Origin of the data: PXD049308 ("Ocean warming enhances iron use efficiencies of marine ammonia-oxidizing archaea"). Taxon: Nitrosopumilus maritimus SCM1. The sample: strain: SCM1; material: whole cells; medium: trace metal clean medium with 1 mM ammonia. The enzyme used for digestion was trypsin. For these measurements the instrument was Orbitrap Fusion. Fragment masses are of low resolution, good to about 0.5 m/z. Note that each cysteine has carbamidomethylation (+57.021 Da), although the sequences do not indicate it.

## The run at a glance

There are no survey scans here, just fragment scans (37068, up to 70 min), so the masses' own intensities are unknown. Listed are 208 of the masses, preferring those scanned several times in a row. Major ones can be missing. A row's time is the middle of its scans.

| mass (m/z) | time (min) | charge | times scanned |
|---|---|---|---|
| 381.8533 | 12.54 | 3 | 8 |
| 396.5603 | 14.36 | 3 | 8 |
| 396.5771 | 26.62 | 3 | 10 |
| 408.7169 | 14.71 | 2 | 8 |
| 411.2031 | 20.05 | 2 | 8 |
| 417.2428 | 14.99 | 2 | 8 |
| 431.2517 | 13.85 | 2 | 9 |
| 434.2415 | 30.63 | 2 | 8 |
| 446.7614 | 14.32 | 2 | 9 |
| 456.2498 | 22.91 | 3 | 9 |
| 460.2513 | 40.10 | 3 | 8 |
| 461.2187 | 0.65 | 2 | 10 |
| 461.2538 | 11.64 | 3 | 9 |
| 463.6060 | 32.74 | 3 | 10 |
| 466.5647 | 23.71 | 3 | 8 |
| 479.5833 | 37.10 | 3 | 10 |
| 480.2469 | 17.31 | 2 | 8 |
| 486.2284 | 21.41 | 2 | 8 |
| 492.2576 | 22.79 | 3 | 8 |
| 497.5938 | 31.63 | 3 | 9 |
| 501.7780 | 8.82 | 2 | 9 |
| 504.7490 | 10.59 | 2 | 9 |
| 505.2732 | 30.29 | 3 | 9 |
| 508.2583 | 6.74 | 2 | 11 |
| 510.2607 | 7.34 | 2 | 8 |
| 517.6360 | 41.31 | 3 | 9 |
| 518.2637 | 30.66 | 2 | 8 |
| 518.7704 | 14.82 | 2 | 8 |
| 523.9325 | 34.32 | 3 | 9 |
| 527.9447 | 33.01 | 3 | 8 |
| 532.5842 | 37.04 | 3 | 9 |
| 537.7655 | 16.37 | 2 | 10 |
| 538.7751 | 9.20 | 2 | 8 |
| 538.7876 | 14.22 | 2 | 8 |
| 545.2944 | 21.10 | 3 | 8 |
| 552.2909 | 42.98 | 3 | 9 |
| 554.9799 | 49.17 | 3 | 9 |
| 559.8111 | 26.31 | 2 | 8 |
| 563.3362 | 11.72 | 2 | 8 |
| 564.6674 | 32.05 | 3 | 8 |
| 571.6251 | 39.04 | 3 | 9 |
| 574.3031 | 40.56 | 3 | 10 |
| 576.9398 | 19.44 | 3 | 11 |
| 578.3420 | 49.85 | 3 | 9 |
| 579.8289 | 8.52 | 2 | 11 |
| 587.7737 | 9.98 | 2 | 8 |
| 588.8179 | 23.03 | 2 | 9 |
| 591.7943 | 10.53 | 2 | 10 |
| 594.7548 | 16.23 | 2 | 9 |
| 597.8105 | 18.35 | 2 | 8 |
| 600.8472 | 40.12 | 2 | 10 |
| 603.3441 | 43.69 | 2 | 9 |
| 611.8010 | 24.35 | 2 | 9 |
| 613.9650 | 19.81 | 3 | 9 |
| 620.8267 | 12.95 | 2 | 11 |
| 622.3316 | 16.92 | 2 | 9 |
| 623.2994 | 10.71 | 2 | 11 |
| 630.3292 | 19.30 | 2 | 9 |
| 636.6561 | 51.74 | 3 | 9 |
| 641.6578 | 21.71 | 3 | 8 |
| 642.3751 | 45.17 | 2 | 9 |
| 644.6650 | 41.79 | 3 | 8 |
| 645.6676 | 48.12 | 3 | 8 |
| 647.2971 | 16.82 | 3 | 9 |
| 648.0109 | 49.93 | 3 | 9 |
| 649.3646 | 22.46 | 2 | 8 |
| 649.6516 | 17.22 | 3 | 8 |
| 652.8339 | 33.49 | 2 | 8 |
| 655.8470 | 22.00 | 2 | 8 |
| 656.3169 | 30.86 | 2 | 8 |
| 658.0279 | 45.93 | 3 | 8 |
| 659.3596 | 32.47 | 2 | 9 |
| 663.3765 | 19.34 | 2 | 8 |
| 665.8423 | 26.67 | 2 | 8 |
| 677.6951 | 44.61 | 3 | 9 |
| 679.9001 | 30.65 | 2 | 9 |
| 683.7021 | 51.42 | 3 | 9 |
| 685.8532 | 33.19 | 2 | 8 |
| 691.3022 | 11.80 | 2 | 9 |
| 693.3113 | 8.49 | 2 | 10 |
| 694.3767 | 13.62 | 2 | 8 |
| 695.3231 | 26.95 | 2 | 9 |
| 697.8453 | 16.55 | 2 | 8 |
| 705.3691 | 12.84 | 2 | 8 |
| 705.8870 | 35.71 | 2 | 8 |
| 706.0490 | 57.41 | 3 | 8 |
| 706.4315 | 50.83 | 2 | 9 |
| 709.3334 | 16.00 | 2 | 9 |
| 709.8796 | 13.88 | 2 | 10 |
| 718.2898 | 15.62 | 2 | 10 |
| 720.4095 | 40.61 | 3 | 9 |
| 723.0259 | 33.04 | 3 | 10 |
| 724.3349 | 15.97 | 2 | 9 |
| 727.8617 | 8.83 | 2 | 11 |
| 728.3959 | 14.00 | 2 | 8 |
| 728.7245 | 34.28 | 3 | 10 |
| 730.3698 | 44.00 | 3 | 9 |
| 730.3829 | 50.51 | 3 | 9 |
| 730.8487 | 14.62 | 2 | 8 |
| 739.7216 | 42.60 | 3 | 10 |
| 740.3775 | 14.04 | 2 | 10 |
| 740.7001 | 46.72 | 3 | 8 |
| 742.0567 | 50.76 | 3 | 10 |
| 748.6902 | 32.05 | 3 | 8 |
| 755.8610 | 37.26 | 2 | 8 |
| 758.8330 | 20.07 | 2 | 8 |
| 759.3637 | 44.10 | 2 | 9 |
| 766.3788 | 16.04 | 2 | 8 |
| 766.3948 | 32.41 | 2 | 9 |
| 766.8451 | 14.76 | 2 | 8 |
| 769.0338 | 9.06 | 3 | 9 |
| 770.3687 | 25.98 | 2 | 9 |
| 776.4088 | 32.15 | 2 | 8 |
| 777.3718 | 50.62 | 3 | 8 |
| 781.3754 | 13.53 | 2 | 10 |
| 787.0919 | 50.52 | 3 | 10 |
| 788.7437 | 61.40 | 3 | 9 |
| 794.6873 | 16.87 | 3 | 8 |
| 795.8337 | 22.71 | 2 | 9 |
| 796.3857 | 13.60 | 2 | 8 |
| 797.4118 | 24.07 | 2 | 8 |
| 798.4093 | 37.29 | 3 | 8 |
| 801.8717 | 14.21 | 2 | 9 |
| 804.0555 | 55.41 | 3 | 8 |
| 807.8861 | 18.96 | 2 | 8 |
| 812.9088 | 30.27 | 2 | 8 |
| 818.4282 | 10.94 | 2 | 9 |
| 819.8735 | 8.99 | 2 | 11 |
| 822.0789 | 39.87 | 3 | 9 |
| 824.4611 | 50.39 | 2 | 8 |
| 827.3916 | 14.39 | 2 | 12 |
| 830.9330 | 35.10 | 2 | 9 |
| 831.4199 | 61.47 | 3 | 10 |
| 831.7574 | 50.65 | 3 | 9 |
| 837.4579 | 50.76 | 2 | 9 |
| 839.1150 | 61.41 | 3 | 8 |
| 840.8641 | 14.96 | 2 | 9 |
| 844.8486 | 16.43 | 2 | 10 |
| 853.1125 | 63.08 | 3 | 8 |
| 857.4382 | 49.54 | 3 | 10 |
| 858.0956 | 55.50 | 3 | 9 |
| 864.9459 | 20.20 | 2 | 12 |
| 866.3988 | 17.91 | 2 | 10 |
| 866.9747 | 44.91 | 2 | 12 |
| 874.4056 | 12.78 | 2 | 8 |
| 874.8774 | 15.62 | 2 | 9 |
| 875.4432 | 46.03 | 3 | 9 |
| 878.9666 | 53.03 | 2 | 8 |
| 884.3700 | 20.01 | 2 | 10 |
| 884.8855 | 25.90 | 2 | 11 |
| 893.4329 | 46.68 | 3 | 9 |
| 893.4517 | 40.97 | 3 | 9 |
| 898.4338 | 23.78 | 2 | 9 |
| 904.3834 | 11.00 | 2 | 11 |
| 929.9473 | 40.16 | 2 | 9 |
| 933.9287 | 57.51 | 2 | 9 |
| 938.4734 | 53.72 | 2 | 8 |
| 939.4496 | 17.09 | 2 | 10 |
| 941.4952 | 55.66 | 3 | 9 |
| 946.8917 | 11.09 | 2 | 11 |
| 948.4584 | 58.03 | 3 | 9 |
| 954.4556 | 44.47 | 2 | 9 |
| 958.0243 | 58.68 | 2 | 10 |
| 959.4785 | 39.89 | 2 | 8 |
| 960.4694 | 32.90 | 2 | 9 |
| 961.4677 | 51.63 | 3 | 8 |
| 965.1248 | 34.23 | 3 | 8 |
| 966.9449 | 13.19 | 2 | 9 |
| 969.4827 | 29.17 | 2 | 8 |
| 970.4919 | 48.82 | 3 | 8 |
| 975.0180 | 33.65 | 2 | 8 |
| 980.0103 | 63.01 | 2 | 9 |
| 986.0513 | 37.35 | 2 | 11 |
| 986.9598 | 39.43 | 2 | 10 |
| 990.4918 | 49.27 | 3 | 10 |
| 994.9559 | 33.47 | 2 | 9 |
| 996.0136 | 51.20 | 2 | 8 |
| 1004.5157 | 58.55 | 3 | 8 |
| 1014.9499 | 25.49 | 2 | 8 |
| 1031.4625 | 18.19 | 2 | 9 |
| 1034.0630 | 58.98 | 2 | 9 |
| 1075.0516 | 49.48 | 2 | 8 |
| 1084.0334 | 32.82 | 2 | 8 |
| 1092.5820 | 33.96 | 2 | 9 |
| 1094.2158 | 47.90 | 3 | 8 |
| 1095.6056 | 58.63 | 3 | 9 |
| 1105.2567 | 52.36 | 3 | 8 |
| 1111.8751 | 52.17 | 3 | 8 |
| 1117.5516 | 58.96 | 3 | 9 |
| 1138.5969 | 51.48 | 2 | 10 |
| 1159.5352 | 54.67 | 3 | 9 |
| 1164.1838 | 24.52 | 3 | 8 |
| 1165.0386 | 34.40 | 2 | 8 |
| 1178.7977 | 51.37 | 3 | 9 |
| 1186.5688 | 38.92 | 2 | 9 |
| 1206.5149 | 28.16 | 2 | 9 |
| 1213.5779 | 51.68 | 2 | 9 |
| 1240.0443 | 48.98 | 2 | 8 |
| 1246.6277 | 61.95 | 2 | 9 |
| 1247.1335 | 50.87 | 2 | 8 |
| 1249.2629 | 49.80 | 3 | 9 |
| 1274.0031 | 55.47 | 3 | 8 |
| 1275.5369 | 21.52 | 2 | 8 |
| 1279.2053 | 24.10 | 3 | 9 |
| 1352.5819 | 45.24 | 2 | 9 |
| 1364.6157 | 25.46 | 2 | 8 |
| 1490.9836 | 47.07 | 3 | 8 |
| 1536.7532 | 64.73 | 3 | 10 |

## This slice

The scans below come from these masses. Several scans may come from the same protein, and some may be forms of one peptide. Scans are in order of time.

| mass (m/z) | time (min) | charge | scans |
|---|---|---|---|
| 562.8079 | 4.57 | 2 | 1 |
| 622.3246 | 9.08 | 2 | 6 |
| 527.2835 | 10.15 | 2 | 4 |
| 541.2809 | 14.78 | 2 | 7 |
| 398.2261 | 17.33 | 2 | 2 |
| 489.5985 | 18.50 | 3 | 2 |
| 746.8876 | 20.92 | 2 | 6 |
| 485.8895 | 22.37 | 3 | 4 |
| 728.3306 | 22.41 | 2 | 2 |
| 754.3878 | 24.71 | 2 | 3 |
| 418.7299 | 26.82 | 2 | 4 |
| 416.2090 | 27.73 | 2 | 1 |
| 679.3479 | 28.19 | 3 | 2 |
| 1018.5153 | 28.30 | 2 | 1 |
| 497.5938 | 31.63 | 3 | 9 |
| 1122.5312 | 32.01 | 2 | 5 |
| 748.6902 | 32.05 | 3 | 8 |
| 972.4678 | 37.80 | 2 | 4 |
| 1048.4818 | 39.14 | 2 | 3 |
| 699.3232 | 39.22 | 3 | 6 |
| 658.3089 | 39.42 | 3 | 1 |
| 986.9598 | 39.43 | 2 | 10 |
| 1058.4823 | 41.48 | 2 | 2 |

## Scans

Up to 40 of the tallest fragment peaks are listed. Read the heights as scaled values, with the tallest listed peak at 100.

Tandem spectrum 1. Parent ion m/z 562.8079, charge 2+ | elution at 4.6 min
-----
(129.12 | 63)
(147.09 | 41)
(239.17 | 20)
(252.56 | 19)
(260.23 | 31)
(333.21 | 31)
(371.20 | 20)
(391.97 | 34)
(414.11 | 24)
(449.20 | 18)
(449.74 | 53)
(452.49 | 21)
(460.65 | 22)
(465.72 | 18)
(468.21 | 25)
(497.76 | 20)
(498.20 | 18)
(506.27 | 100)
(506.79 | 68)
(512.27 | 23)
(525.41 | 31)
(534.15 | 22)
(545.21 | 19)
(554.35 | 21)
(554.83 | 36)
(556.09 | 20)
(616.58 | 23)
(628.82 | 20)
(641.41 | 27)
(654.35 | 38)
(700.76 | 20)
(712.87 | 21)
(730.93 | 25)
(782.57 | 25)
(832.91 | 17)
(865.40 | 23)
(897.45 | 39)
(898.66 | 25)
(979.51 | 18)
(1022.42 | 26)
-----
ID: INDKEHQLK, almost certain, 99%
From: Biotin/lipoyl attachment domain-containing protein (Nmar_0274, A9A342)
Fragment assignments: 506.27 y8++, 129.12 y1-H2O, 449.74 y7++, 147.09 y1, 897.45 y7, 654.35 y5, 391.97 y6++, 525.41 y4, 260.23 y2, 782.57 y6, 865.40 b7, 371.20 y3-NH3

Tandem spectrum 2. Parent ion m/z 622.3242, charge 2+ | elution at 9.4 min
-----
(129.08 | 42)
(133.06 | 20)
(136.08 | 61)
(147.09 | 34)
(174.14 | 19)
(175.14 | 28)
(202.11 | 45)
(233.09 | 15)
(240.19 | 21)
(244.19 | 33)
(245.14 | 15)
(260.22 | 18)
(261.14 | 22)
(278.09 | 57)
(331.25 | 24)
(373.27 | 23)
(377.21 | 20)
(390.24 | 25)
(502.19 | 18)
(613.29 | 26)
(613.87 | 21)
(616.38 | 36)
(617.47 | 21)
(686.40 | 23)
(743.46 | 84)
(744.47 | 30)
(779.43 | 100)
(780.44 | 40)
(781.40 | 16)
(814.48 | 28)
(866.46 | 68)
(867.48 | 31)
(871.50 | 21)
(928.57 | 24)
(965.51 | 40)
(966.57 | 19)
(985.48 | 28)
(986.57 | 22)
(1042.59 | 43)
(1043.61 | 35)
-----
ID: NSGGGGAGGAQVALK, almost certain, 99%
From: Biotin/lipoyl attachment domain-containing protein (Nmar_0274, A9A342)
Fragment assignments: 743.46 y8, 202.11 b2, 1042.59 y13, 129.08 y1-H2O, 1043.61 y13 isotope, 147.09 y1, 744.47 y8 isotope, 814.48 y9, 985.48 y12, 613.29 prec-H2O++, 928.57 y11, 331.25 y3, 373.27 b5, 686.40 y7, 986.57 y12 isotope, 871.50 y10, 174.14 a2, 260.22 y2

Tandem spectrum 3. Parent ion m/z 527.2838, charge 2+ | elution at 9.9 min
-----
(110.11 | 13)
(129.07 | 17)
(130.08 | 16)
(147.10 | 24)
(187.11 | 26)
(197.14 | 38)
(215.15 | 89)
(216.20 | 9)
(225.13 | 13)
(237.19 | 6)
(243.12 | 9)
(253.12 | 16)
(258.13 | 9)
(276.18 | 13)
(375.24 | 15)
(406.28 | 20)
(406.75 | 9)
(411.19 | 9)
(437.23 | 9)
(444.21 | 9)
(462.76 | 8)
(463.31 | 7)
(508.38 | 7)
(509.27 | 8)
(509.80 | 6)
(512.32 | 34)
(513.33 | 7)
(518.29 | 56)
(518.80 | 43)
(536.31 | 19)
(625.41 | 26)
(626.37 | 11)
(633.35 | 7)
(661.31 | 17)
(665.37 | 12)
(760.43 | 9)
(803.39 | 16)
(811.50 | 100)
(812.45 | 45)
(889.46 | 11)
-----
ID: EIGELHVEK, almost certain, 99%
From: Cytochrome c oxidase subunit II (Nmar_0183, A9A1V8)
Fragment assignments: 811.50 y7, 215.15 a2, 518.29 prec-H2O++, 812.45 y7 isotope, 512.32 y4, 625.41 y5, 147.10 y1, 406.28 y7++, 661.31 b6-H2O, 129.07 y1-H2O, 375.24 y3, 110.11 imm(H), 276.18 y2, 225.13 b2-H2O, 626.37 y5 isotope, 889.46 b8-H2O, 760.43 b7-H2O, 243.12 b2, 258.13 y2-H2O, 411.19 b4-H2O, 462.76 y8++, 513.33 y4 isotope

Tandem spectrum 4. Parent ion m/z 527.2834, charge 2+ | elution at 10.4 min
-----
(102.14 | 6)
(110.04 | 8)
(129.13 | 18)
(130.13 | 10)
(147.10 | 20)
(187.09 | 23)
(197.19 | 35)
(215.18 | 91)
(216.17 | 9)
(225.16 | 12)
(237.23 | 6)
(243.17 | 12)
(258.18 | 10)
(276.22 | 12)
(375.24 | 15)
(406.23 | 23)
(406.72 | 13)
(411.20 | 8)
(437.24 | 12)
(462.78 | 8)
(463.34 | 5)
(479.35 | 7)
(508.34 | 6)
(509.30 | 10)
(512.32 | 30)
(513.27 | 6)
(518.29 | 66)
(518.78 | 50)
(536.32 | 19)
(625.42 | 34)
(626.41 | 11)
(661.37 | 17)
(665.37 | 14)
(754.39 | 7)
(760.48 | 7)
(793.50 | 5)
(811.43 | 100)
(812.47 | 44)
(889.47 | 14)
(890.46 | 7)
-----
Same precursor as scan 3 and at about the same time. The peaks in common include scan 3's y1, y2, y3, y4, y5, y7, y7++ and y8++.
ID: EIGELHVEK, almost certain, 99%
From: Cytochrome c oxidase subunit II (Nmar_0183, A9A1V8)
Fragment assignments: 811.43 y7, 215.18 a2, 518.29 prec-H2O++, 812.47 y7 isotope, 625.42 y5, 512.32 y4, 406.23 y7++, 147.10 y1, 129.13 y1-H2O, 661.37 b6-H2O, 375.24 y3, 889.47 b8-H2O, 276.22 y2, 243.17 b2, 225.16 b2-H2O, 626.41 y5 isotope, 258.18 y2-H2O, 110.04 imm(H), 462.78 y8++, 411.20 b4-H2O, 760.48 b7-H2O, 754.39 y6, 102.14 a1, 513.27 y4 isotope, 793.50 y7-H2O

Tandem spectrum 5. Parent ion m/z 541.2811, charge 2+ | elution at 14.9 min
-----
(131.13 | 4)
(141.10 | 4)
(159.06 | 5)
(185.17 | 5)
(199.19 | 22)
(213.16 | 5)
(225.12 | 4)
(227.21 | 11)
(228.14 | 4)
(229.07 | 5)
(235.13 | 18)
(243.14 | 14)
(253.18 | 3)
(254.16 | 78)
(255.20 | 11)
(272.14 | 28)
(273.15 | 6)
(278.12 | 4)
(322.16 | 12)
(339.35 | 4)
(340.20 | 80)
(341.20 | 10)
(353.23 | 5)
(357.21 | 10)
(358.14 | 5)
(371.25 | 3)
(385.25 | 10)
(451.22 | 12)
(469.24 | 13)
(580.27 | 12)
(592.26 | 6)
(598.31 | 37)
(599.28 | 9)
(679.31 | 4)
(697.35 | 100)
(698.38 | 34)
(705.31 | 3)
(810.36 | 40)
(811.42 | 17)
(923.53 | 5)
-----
ID: GTLIVEEPHS, almost certain, 99%
From: Cytochrome c oxidase subunit II (Nmar_0183, A9A1V8)
Fragment assignments: 697.35 y6, 340.20 y3, 254.16 b3-H2O, 810.36 y7, 598.31 y5, 698.38 y6 isotope, 272.14 b3, 811.42 y7 isotope, 243.14 y2, 469.24 y4, 322.16 y3-H2O, 580.27 y5-H2O, 451.22 y4-H2O, 357.21 a4, 385.25 b4, 599.28 y5 isotope, 923.53 y8, 159.06 b2, 225.12 y2-H2O, 131.13 a2, 141.10 b2-H2O, 679.31 y6-H2O

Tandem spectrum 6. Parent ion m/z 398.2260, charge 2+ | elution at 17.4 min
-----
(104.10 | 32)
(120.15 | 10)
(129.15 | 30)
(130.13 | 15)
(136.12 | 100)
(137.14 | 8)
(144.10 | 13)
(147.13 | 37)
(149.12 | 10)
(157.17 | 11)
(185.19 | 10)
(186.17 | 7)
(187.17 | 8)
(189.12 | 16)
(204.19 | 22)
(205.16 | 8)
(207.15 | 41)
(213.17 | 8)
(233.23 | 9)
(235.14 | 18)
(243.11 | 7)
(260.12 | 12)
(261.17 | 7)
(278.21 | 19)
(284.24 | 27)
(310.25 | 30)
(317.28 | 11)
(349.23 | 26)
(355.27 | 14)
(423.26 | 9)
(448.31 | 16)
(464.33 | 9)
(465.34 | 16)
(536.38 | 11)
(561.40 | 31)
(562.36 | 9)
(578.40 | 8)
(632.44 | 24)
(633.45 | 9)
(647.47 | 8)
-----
ID: YALVAMK, almost certain, 99%
From: Oxidoreductase domain protein (Nmar_0153, A9A1T0)
Fragment assignments: 207.15 a2, 147.13 y1, 104.10 imm(M), 561.40 y5, 129.15 y1-H2O, 349.23 y3, 632.44 y6, 278.21 y2, 235.14 b2, 448.31 y4, 260.12 y2-H2O, 633.45 y6 isotope, 562.36 y5 isotope

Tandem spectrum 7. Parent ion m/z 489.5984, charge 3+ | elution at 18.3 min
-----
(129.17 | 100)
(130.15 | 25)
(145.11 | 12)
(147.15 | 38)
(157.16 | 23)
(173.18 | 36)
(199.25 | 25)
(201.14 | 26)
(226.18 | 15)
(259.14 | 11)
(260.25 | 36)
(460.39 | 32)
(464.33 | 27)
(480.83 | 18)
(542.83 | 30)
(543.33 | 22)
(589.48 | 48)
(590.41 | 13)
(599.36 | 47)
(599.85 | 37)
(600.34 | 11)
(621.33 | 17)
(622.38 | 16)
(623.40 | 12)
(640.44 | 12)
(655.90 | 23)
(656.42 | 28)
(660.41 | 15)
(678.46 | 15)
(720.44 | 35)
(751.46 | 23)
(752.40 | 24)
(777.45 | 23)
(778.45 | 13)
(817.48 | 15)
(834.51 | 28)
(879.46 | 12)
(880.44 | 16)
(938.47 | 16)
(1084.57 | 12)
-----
ID: GVILCNHNEGILK, almost certain, 99%
From: Oxidoreductase domain protein (Nmar_0153, A9A1T0)
Fragment assignments: 129.17 a2 or y1-H2O, 599.36 y10++, 147.15 y1, 260.25 y2, 542.83 y9++, 777.45 b7-NH3, 655.90 y11++, 157.16 b2, 543.33 b5, 778.45 b7-NH3 isotope, 1084.57 y9

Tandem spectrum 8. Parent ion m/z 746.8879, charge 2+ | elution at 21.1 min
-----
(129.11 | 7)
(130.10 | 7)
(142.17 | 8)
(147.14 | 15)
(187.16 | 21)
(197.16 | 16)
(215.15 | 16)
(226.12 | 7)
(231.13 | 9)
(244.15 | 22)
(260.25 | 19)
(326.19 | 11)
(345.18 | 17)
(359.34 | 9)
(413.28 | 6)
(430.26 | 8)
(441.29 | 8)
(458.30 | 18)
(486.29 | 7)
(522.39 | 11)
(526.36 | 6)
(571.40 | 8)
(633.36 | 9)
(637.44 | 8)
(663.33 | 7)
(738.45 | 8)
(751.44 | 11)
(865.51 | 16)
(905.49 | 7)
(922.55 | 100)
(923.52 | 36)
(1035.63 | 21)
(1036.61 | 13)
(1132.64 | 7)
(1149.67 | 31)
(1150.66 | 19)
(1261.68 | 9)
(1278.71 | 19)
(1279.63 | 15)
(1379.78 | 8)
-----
ID: ITENLGNNDYVIK, almost certain, 99%
From: Biotin/lipoyl attachment domain-containing protein (Nmar_0274, A9A342)
Fragment assignments: 922.55 y8, 923.52 y8 isotope, 1149.67 y10, 1035.63 y9, 187.16 a2, 260.25 y2, 1278.71 y11, 1150.66 y10 isotope, 458.30 b4, 215.15 b2, 865.51 y7, 197.16 b2-H2O, 147.14 y1, 1279.63 y11 isotope, 1036.61 y9 isotope, 751.44 y6, 326.19 b3-H2O, 522.39 y4, 359.34 y3, 1261.68 y11-NH3, 441.29 b4-NH3, 430.26 a4, 1379.78 y12, 637.44 y5, 571.40 b5, 129.11 y1-H2O, 1132.64 y10-NH3, 905.49 y8-NH3

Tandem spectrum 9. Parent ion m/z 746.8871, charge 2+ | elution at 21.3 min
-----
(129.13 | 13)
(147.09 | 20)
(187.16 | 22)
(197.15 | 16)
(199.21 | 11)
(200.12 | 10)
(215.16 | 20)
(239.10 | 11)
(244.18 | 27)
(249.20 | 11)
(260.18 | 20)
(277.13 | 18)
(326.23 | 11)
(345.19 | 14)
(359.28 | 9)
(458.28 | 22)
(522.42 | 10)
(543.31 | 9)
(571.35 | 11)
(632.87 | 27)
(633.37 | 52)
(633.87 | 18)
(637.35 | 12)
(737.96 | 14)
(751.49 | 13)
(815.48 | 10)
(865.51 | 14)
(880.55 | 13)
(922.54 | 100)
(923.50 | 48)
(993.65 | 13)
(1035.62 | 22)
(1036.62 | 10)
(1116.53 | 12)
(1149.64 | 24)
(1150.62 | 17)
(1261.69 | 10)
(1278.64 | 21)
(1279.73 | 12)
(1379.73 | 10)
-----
Same precursor as scan 8 and at about the same time. Recurring here: scan 8's y5, y6, y7, y8, y9, y10, y11 and y12.
ID: ITENLGNNDYVIK, almost certain, 99%
From: Biotin/lipoyl attachment domain-containing protein (Nmar_0274, A9A342)
Fragment assignments: 922.54 y8, 923.50 y8 isotope, 1149.64 y10, 1035.62 y9, 187.16 a2, 458.28 b4, 1278.64 y11, 215.16 b2, 147.09 y1, 260.18 y2, 1150.62 y10 isotope, 197.15 b2-H2O, 865.51 y7, 737.96 prec-H2O++, 129.13 y1-H2O, 751.49 y6, 1279.73 y11 isotope, 637.35 y5, 1116.53 b10-H2O, 326.23 b3-H2O, 571.35 b5, 522.42 y4, 1036.62 y9 isotope, 1261.69 y11-NH3, 1379.73 y12, 543.31 a5, 359.28 y3

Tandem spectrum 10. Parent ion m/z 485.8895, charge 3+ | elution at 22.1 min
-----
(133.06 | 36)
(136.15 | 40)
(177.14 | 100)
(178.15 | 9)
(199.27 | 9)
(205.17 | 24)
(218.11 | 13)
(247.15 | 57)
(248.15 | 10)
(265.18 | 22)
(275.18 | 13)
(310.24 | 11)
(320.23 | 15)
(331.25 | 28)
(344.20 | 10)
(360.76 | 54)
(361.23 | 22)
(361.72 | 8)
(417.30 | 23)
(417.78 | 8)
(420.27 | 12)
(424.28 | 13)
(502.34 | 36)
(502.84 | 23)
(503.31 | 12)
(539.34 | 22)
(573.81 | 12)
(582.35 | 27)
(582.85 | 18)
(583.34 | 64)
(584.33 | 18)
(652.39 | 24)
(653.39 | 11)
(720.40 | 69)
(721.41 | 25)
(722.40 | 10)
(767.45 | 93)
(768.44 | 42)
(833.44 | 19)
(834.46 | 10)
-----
ID: EYCGLIHYNMR, almost certain, 99%
From: Cytochrome c oxidase subunit II (Nmar_0183, A9A1V8)
Fragment assignments: 720.40 y5, 583.34 y4, 360.76 y5++, 136.15 imm(Y), 502.34 y8++, 582.35 y9++, 721.41 y5 isotope, 417.30 y6++, 265.18 a2, 833.44 y6, 584.33 y4 isotope, 275.18 b2-H2O, 420.27 y3, 834.46 y6 isotope

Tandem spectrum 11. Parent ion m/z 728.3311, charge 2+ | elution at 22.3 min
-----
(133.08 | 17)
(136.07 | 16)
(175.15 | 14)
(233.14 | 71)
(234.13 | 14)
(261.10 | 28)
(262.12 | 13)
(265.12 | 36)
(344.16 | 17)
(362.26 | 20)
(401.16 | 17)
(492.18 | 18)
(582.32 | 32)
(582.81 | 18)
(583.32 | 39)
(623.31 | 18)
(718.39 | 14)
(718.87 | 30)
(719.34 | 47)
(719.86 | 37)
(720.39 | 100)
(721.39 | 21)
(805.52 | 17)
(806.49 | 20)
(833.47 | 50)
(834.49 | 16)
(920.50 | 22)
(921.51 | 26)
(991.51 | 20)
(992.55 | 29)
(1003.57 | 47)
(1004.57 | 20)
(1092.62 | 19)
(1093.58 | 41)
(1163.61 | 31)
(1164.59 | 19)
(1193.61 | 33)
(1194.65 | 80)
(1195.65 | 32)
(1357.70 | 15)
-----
Same neutral mass as scan 10, at another charge and at about the same time. The peaks in common include that scan's y4, y5, y6 and y9++.
ID: EYCGLIHYNMR, almost certain, 99%
From: Cytochrome c oxidase subunit II (Nmar_0183, A9A1V8)
Fragment assignments: 720.39 y5, 833.47 y6, 1003.57 y8, 719.34 prec-H2O++, 583.32 y4, 265.12 a2, 582.32 y9++, 1163.61 y9, 721.39 y5 isotope, 1004.57 y8 isotope, 1164.59 y9 isotope, 623.31 b5, 492.18 b4-H2O, 136.07 imm(Y), 834.49 y6 isotope, 175.15 y1, 718.39 b6-H2O

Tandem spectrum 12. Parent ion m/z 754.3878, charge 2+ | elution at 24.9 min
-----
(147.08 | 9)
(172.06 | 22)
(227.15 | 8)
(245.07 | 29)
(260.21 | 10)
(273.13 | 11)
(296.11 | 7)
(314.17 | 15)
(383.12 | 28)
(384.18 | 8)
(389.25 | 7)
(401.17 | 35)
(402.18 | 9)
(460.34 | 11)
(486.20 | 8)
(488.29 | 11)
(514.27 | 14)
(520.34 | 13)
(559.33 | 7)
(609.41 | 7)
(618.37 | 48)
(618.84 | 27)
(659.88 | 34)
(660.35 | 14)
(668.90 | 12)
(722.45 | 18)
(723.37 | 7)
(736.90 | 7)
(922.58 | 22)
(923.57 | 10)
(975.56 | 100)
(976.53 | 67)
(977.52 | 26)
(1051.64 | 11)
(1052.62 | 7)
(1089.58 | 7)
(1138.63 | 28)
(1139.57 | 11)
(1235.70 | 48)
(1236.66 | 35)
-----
ID: GNTPSESLYVAEIK, almost certain, 99%
From: Oxidoreductase domain protein (Nmar_0153, A9A1T0)
Fragment assignments: 618.37 y11++, 1235.70 y11, 1236.66 y11 isotope, 659.88 y12-H2O++, 245.07 a3, 1138.63 y10, 922.58 y8, 172.06 b2, 722.45 y6, 668.90 y12++, 273.13 b3, 460.34 y4, 1051.64 y9, 1139.57 y10 isotope, 260.21 y2, 923.57 y8 isotope, 147.08 y1, 559.33 y5, 723.37 y6 isotope, 1052.62 y9 isotope, 389.25 y3, 609.41 y11-H2O++

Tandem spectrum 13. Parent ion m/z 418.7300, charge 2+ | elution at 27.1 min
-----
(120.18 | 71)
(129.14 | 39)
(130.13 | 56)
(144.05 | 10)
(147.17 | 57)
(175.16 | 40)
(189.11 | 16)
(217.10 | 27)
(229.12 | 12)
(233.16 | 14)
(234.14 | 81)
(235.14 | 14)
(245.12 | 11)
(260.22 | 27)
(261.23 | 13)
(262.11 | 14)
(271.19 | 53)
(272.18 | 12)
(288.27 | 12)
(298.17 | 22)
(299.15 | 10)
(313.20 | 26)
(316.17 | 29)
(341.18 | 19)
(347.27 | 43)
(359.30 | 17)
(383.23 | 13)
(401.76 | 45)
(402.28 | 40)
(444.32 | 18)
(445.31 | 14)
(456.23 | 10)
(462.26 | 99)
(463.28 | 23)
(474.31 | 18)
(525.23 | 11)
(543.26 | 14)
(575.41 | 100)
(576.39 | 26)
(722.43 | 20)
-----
ID: NFLDSIK, almost certain, 98%
From: Oxidoreductase domain protein (Nmar_0153, A9A1T0)
Fragment assignments: 575.41 y5, 462.26 y4, 234.14 a2, 120.18 imm(F), 147.17 y1, 130.13 y1-NH3, 347.27 y3 or a3, 129.14 y1-H2O, 260.22 y2, 576.39 y5 isotope, 463.28 y4 isotope, 722.43 y6, 444.32 y4-H2O, 262.11 b2, 288.27 y5++, 245.12 b2-NH3

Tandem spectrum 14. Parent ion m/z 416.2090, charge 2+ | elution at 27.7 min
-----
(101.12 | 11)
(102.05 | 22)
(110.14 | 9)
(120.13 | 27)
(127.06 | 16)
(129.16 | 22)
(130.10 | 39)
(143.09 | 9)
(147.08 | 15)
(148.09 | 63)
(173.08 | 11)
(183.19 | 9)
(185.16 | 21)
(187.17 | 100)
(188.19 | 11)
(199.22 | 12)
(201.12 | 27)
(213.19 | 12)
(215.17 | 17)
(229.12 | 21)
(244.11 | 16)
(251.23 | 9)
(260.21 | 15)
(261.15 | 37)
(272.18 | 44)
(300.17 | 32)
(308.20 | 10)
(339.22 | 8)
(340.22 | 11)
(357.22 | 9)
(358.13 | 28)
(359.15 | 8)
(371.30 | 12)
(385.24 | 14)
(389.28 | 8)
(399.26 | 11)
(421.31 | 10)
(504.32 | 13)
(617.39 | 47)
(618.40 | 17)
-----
ID: GDVIADLE, almost certain, 99%
From: Biotin/lipoyl attachment domain-containing protein (Nmar_0274, A9A342)
Fragment assignments: 148.09 y1, 272.18 b3, 261.15 y2, 244.11 a3, 385.24 b4, 173.08 b2

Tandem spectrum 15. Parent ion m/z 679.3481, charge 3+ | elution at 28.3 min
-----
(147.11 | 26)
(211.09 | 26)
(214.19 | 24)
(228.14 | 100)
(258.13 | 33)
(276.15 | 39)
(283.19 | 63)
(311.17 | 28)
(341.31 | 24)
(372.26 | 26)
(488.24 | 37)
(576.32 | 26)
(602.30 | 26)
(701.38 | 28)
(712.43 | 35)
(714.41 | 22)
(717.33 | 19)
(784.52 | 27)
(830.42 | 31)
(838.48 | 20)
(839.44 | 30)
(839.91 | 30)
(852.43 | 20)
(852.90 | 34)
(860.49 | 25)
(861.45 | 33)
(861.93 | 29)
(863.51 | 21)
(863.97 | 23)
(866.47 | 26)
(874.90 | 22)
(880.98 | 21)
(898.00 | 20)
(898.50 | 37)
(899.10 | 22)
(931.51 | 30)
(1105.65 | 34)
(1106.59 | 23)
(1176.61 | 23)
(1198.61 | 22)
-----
ID: YFLDAHLAPAVHVNPDEK, almost certain, 99%
From: Blue (type 1) copper domain-containing protein (Nmar_0918, A9A2A3)
Fragment assignments: 283.19 a2, 276.15 y2, 488.24 y4, 1105.65 y10, 258.13 y2-H2O, 931.51 b8, 701.38 y6, 311.17 b2, 576.32 y16+++, 147.11 y1, 602.30 y5, 860.49 b7, 1106.59 y10 isotope, 1176.61 y11, 1198.61 b11, 880.98 b16++, 863.51 y16++, 838.48 y7

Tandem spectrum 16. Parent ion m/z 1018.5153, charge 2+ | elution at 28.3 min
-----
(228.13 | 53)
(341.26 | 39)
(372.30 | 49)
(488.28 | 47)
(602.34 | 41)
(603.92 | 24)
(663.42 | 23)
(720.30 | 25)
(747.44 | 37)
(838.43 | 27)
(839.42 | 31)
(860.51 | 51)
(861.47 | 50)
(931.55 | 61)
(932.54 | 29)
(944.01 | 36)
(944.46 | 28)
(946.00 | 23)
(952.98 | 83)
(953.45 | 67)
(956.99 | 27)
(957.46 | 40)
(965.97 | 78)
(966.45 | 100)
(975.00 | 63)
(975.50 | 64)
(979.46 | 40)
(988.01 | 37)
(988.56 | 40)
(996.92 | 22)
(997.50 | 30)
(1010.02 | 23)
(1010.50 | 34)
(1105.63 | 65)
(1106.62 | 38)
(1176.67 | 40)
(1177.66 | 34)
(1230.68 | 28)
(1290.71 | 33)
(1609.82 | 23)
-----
The same neutral mass as scan 15, at another charge and at about the same time. Shared peaks include scan 15's b7, b8, y4, y5, y7, y10 and y11.
ID: YFLDAHLAPAVHVNPDEK, highly likely, 90%
From: Blue (type 1) copper domain-containing protein (Nmar_0918, A9A2A3)
Fragment assignments: 1105.63 y10, 931.55 b8, 860.51 b7, 488.28 y4, 602.34 y5, 1176.67 y11, 1106.62 y10 isotope, 747.44 b6, 1177.66 y11 isotope, 932.54 b8 isotope, 838.43 y7

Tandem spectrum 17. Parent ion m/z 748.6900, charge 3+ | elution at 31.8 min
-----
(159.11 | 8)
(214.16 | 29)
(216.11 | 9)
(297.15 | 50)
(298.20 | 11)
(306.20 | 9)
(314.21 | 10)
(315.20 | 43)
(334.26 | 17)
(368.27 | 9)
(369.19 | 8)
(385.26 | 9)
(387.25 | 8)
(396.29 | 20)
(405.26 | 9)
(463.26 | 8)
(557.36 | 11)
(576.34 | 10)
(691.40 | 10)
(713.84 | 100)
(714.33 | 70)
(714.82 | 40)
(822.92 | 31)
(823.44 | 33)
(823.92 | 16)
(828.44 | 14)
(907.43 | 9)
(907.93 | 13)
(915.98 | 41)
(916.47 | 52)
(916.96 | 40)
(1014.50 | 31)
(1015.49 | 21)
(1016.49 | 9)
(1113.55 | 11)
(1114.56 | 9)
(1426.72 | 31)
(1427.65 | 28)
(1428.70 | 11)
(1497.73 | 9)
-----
ID: VNTVWFAPTDVGEHDIQCR, almost certain, 99%
From: Cytochrome c oxidase subunit II (Nmar_0183, A9A1V8)
Fragment assignments: 713.84 y12++, 297.15 b3-H2O, 315.20 b3, 915.98 y15++, 1014.50 y8, 1426.72 y12, 822.92 y14++, 214.16 b2, 1427.65 y12 isotope, 1015.49 y8 isotope, 396.29 b4-H2O, 828.44 y6, 1113.55 y9, 557.36 y9++ or b10-H2O++, 691.40 y5, 576.34 y4, 1114.56 y9 isotope, 1497.73 y13, 159.11 imm(W), 463.26 y3

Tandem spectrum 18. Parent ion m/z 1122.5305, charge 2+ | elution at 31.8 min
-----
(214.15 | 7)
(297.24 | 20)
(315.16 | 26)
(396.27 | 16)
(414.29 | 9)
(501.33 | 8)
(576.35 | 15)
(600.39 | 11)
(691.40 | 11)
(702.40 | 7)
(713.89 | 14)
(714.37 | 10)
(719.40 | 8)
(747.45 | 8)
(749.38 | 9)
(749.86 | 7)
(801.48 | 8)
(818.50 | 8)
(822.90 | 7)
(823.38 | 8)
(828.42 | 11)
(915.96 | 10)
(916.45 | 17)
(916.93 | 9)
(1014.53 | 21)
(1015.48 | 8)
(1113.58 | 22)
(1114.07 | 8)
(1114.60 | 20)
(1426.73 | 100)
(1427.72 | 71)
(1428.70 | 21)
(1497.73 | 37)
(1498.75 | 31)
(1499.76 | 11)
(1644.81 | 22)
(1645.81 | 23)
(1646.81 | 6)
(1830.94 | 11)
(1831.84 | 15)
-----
Same neutral mass as scan 17, at another charge and at about the same time. Recurring here: scan 17's y5, y6, y8, y12, y12++, y13, y14++ and y15++.
ID: VNTVWFAPTDVGEHDIQCR, almost certain, 99%
From: Cytochrome c oxidase subunit II (Nmar_0183, A9A1V8)
Fragment assignments: 1426.73 y12, 1427.72 y12 isotope, 1497.73 y13, 1498.75 y13 isotope, 315.16 b3, 1645.81 y14 isotope, 1644.81 y14, 1014.53 y8, 297.24 b3-H2O, 396.27 b4-H2O, 576.35 y4, 1831.84 y15 isotope, 713.89 y12++, 1830.94 y15, 828.42 y6, 600.39 b5, 691.40 y5, 915.96 y15++, 414.29 b4, 749.38 y13++, 1015.48 y8 isotope, 818.50 b7, 801.48 b7-NH3, 747.45 b6, 719.40 a6, 214.15 b2, 822.90 y14++

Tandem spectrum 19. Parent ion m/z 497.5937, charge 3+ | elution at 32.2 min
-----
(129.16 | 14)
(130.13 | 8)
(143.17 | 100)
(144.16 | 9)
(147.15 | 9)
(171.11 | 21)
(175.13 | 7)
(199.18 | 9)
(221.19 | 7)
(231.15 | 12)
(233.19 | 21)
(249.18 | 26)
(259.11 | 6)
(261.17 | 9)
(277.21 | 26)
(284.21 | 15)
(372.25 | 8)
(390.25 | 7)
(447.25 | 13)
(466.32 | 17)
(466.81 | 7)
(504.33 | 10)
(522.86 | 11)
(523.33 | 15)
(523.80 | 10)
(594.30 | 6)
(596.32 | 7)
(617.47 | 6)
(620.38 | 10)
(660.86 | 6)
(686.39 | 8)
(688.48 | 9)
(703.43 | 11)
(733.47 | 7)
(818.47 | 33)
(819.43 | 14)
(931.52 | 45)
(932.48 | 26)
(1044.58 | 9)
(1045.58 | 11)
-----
ID: GIEFILDQQYHK, almost certain, 99%
From: Biotin/lipoyl attachment domain-containing protein (Nmar_0274, A9A342)
Fragment assignments: 143.17 a2, 931.52 y7, 818.47 y6, 932.48 y7 isotope, 171.11 b2, 466.32 y7++, 284.21 y2, 819.43 y6 isotope, 129.16 y1-H2O, 447.25 y3 or b4, 703.43 y5, 522.86 y8++ or b9++, 1044.58 y8 or b9, 147.15 y1, 686.39 y5-NH3, 596.32 y9++, 660.86 y10++

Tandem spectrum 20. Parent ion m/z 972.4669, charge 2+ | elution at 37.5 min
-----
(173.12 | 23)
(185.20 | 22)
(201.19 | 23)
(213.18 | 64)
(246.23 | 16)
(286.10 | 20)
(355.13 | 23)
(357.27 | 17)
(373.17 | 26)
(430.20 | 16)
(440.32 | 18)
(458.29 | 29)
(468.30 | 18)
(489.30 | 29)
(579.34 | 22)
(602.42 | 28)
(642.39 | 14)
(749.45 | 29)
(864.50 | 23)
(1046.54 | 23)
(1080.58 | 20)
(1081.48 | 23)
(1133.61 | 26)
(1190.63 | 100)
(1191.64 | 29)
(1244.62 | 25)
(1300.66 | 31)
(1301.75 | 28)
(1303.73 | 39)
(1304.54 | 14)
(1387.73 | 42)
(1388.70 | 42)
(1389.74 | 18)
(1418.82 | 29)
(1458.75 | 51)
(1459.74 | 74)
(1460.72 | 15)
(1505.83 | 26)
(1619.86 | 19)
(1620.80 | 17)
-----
ID: SIDGIASGYTDDGLGFEVK, almost certain, 99%
From: Blue (type 1) copper domain-containing protein (Nmar_0918, A9A2A3)
Fragment assignments: 1458.75 y14, 1388.70 y13 isotope, 1387.73 y13, 1300.66 y12, 749.45 y7, 458.29 a5, 1301.75 y12 isotope, 373.17 b4, 173.12 a2, 355.13 b4-H2O, 864.50 y8 or b9, 201.19 b2, 579.34 y5, 1080.58 y10 or b11, 468.30 b5-H2O, 357.27 y3-H2O, 246.23 y2

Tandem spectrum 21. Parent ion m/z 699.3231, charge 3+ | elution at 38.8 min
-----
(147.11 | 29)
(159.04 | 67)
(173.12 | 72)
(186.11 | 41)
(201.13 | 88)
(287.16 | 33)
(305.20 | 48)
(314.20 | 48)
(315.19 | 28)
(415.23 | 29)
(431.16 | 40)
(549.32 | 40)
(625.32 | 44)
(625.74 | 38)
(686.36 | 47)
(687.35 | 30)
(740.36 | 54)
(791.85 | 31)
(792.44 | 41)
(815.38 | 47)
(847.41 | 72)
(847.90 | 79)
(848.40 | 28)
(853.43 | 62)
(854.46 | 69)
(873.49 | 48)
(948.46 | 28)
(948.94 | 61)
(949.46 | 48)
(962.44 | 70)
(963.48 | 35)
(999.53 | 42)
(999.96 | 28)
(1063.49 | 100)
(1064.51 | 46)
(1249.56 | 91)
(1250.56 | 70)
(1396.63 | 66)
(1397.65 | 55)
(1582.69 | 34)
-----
ID: VTGQQWFWTFEHEDGTK, almost certain, 99%
From: Cytochrome c oxidase subunit II (Nmar_0183, A9A1V8)
Fragment assignments: 1063.49 y9, 1249.56 y10, 201.13 b2, 847.41 b7, 173.12 a2, 1250.56 y10 isotope, 962.44 y8, 159.04 imm(W), 1396.63 y11, 1397.65 y11 isotope, 305.20 y3, 686.36 y6, 815.38 y7, 1064.51 y9 isotope, 625.32 y10++, 549.32 y5, 963.48 y8 isotope, 1582.69 y12, 791.85 y12++, 415.23 b7-H2O++, 147.11 y1, 948.46 y15++

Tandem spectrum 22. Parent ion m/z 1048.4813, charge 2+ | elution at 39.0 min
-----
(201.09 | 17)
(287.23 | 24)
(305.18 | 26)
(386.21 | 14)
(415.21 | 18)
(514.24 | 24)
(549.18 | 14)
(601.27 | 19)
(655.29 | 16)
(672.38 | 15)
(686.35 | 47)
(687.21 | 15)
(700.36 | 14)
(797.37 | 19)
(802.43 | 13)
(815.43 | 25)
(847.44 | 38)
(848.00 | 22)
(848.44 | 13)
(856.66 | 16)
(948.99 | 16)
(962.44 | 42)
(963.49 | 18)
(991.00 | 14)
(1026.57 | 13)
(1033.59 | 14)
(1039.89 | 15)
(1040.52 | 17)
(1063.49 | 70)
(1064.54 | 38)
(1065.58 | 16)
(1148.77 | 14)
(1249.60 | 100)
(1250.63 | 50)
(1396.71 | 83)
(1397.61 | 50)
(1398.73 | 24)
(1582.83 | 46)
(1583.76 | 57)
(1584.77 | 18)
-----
The same neutral mass as scan 21, at another charge and at about the same time. Shared peaks include that scan's y5, y6, y7, y8, y9, y10, y11 and y12.
ID: VTGQQWFWTFEHEDGTK, almost certain, 99%
From: Cytochrome c oxidase subunit II (Nmar_0183, A9A1V8)
Fragment assignments: 1249.60 y10, 1396.71 y11, 1063.49 y9, 1397.61 y11 isotope, 1250.63 y10 isotope, 686.35 y6, 1582.83 y12, 962.44 y8, 1064.54 y9 isotope, 847.44 b7, 305.18 y3, 815.43 y7, 287.23 y3-H2O, 514.24 b5, 797.37 y7-H2O, 963.49 y8 isotope, 201.09 b2, 687.21 y6 isotope, 672.38 a6, 386.21 b4, 549.18 y5, 700.36 b6, 1033.59 b8

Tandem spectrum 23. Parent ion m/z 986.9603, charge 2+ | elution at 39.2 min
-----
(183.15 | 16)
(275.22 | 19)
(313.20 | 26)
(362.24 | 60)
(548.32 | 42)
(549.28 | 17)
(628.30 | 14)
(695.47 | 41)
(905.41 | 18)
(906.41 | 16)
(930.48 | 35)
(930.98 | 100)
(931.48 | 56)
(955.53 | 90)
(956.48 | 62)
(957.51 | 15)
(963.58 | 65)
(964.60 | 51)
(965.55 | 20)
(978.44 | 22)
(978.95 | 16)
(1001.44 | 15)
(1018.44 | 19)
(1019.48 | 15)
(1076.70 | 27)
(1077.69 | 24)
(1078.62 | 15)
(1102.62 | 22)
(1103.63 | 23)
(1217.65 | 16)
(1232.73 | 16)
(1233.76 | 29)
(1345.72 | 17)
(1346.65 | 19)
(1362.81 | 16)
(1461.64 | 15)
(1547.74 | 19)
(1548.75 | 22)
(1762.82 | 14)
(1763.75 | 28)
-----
ID: IPSGASDENFPYFWSQK, almost certain, 99%
From: Blue (type 1) copper domain-containing protein (Nmar_0918, A9A2A3)
Fragment assignments: 955.53 y7, 956.48 y7 isotope, 362.24 y3, 548.32 y4, 695.47 y5, 930.48 y16++, 1548.75 y12 isotope, 1102.62 y8, 1018.44 b10, 1547.74 y12, 275.22 y2, 1345.72 y10, 549.28 y4 isotope, 183.15 a2, 1019.48 b10 isotope, 1001.44 b10-NH3, 628.30 b7, 1762.82 y15

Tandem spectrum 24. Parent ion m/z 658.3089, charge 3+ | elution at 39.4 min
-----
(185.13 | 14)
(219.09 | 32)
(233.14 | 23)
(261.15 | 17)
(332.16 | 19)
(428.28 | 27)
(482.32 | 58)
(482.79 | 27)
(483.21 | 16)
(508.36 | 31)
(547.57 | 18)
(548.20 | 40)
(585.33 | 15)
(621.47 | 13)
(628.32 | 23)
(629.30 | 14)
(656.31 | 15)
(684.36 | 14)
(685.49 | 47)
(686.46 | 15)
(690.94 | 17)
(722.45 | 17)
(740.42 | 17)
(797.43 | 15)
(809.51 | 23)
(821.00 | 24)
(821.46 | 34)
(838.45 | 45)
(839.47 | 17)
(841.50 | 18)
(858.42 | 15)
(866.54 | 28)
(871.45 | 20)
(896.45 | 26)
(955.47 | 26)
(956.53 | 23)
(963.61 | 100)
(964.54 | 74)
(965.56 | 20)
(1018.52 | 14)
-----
The same neutral mass as scan 23, in a different charge state and at about the same time. Recurring here: that scan's b7, b10, y4 and y7.
ID: IPSGASDENFPYFWSQK, highly likely, 90%
From: Blue (type 1) copper domain-containing protein (Nmar_0918, A9A2A3)
Fragment assignments: 838.45 y14++, 548.20 y4, 955.47 y7, 628.32 b7, 871.45 b9, 858.42 y6, 797.43 b14-H2O++, 1018.52 b10

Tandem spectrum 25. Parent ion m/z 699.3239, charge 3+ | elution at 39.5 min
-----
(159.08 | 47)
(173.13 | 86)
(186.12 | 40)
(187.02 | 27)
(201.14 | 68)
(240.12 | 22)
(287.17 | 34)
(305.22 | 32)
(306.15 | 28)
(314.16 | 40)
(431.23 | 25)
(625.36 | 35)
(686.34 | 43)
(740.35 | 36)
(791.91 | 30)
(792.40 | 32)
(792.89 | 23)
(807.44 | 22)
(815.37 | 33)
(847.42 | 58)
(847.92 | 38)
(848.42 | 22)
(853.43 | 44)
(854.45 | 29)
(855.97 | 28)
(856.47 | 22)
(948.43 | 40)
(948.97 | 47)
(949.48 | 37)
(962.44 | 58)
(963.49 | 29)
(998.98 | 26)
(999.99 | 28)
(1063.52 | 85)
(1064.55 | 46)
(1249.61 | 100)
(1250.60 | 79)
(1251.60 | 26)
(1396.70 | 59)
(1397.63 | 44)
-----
The same neutral mass as scan 22, at another charge and at about the same time. Shared peaks include that scan's b7, y3, y6, y7, y8, y9, y10 and y11.
ID: VTGQQWFWTFEHEDGTK, almost certain, 99%
From: Cytochrome c oxidase subunit II (Nmar_0183, A9A1V8)
Fragment assignments: 1249.61 y10, 173.13 a2, 1063.52 y9, 1250.60 y10 isotope, 201.14 b2, 1396.70 y11, 962.44 y8, 847.42 b7, 159.08 imm(W), 1064.55 y9 isotope, 1397.63 y11 isotope, 686.34 y6, 948.43 y15++, 625.36 y10++, 815.37 y7, 305.22 y3, 791.91 y12++, 963.49 y8 isotope, 855.97 y13++, 998.98 y16++, 240.12 b3-H2O

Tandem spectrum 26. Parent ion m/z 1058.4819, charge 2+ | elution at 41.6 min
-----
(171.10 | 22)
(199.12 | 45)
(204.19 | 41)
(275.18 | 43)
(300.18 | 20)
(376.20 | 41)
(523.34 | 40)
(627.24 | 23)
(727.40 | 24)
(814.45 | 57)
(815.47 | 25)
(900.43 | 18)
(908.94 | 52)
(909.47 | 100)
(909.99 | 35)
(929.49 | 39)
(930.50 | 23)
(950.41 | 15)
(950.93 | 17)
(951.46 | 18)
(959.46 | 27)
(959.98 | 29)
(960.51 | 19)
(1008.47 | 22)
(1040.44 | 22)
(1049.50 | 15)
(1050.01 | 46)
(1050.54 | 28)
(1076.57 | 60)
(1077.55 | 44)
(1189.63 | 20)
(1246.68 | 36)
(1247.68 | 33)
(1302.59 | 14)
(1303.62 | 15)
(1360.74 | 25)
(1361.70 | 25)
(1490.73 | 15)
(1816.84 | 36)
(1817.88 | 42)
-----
ID: TPTPDDENGLFDSGFFTAGK, almost certain, 99%
From: Blue (type 1) copper domain-containing protein (Nmar_0918, A9A2A3)
Fragment assignments: 1076.57 y10, 814.45 y8, 908.94 y17++, 199.12 b2, 1077.55 y10 isotope, 275.18 y3, 1817.88 y17 isotope, 376.20 y4, 204.19 y2, 523.34 y5, 929.49 y9, 1246.68 y12, 1816.84 y17, 1247.68 y12 isotope, 959.46 y18++, 1360.74 y13, 815.47 y8 isotope, 1361.70 y13 isotope, 727.40 y7, 627.24 b6, 930.50 y9 isotope, 1040.44 b10, 171.10 a2, 300.18 b3, 1189.63 y11, 950.41 y18-H2O++, 1049.50 prec-H2O++, 1302.59 b12

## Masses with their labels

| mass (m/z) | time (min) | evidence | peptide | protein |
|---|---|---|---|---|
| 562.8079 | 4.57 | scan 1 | INDKEHQLK | Biotin/lipoyl attachment domain-containing protein (A9A342) |
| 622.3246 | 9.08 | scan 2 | NSGGGGAGGAQVALK | Biotin/lipoyl attachment domain-containing protein (A9A342) |
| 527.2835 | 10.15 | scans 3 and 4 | EIGELHVEK | Cytochrome c oxidase subunit II (A9A1V8) |
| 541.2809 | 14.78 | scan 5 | GTLIVEEPHS | Cytochrome c oxidase subunit II (A9A1V8) |
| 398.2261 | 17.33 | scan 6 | YALVAMK | Oxidoreductase domain protein (A9A1T0) |
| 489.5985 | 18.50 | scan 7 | GVILCNHNEGILK | Oxidoreductase domain protein (A9A1T0) |
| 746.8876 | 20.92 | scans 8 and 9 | ITENLGNNDYVIK | Biotin/lipoyl attachment domain-containing protein (A9A342) |
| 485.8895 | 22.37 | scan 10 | EYCGLIHYNMR | Cytochrome c oxidase subunit II (A9A1V8) |
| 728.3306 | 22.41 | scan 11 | EYCGLIHYNMR | Cytochrome c oxidase subunit II (A9A1V8) |
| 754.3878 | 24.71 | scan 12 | GNTPSESLYVAEIK | Oxidoreductase domain protein (A9A1T0) |
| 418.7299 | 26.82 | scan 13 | NFLDSIK | Oxidoreductase domain protein (A9A1T0) |
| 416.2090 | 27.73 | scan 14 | GDVIADLE | Biotin/lipoyl attachment domain-containing protein (A9A342) |
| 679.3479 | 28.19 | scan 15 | YFLDAHLAPAVHVNPDEK | Blue (type 1) copper domain-containing protein (A9A2A3) |
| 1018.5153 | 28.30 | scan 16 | YFLDAHLAPAVHVNPDEK | Blue (type 1) copper domain-containing protein (A9A2A3) |
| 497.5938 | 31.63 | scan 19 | GIEFILDQQYHK | Biotin/lipoyl attachment domain-containing protein (A9A342) |
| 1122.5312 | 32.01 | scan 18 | VNTVWFAPTDVGEHDIQCR | Cytochrome c oxidase subunit II (A9A1V8) |
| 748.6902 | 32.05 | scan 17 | VNTVWFAPTDVGEHDIQCR | Cytochrome c oxidase subunit II (A9A1V8) |
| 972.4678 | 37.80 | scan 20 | SIDGIASGYTDDGLGFEVK | Blue (type 1) copper domain-containing protein (A9A2A3) |
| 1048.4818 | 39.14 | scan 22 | VTGQQWFWTFEHEDGTK | Cytochrome c oxidase subunit II (A9A1V8) |
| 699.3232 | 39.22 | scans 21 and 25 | VTGQQWFWTFEHEDGTK | Cytochrome c oxidase subunit II (A9A1V8) |
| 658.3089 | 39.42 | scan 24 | IPSGASDENFPYFWSQK | Blue (type 1) copper domain-containing protein (A9A2A3) |
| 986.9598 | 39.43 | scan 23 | IPSGASDENFPYFWSQK | Blue (type 1) copper domain-containing protein (A9A2A3) |
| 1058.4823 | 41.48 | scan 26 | TPTPDDENGLFDSGFFTAGK | Blue (type 1) copper domain-containing protein (A9A2A3) |

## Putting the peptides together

- Scans 1, 2, 8, 9, 14 and 19: 5 peptides of Biotin/lipoyl attachment domain-containing protein (Nmar_0274, A9A342). These scans cover residues 16-37, 45-56, 91-105 and 163-170 of its 170 residues.
- Scans 3, 4, 5, 10, 11, 17, 18, 21, 22 and 25: 5 peptides of Cytochrome c oxidase subunit II (Nmar_0183, A9A1V8). These scans cover residues 46-71 and 104-143 of its 143 residues.
- Scans 6, 7, 12 and 13: 4 peptides of Oxidoreductase domain protein (Nmar_0153, A9A1T0). These scans cover residues 75-81, 244-256 and 279-299 of its 335 residues.
- Scans 15, 16, 20, 23, 24 and 26: 4 peptides of Blue (type 1) copper domain-containing protein (Nmar_0918, A9A2A3). These scans cover residues 30-46, 85-104 and 141-177 of its 280 residues.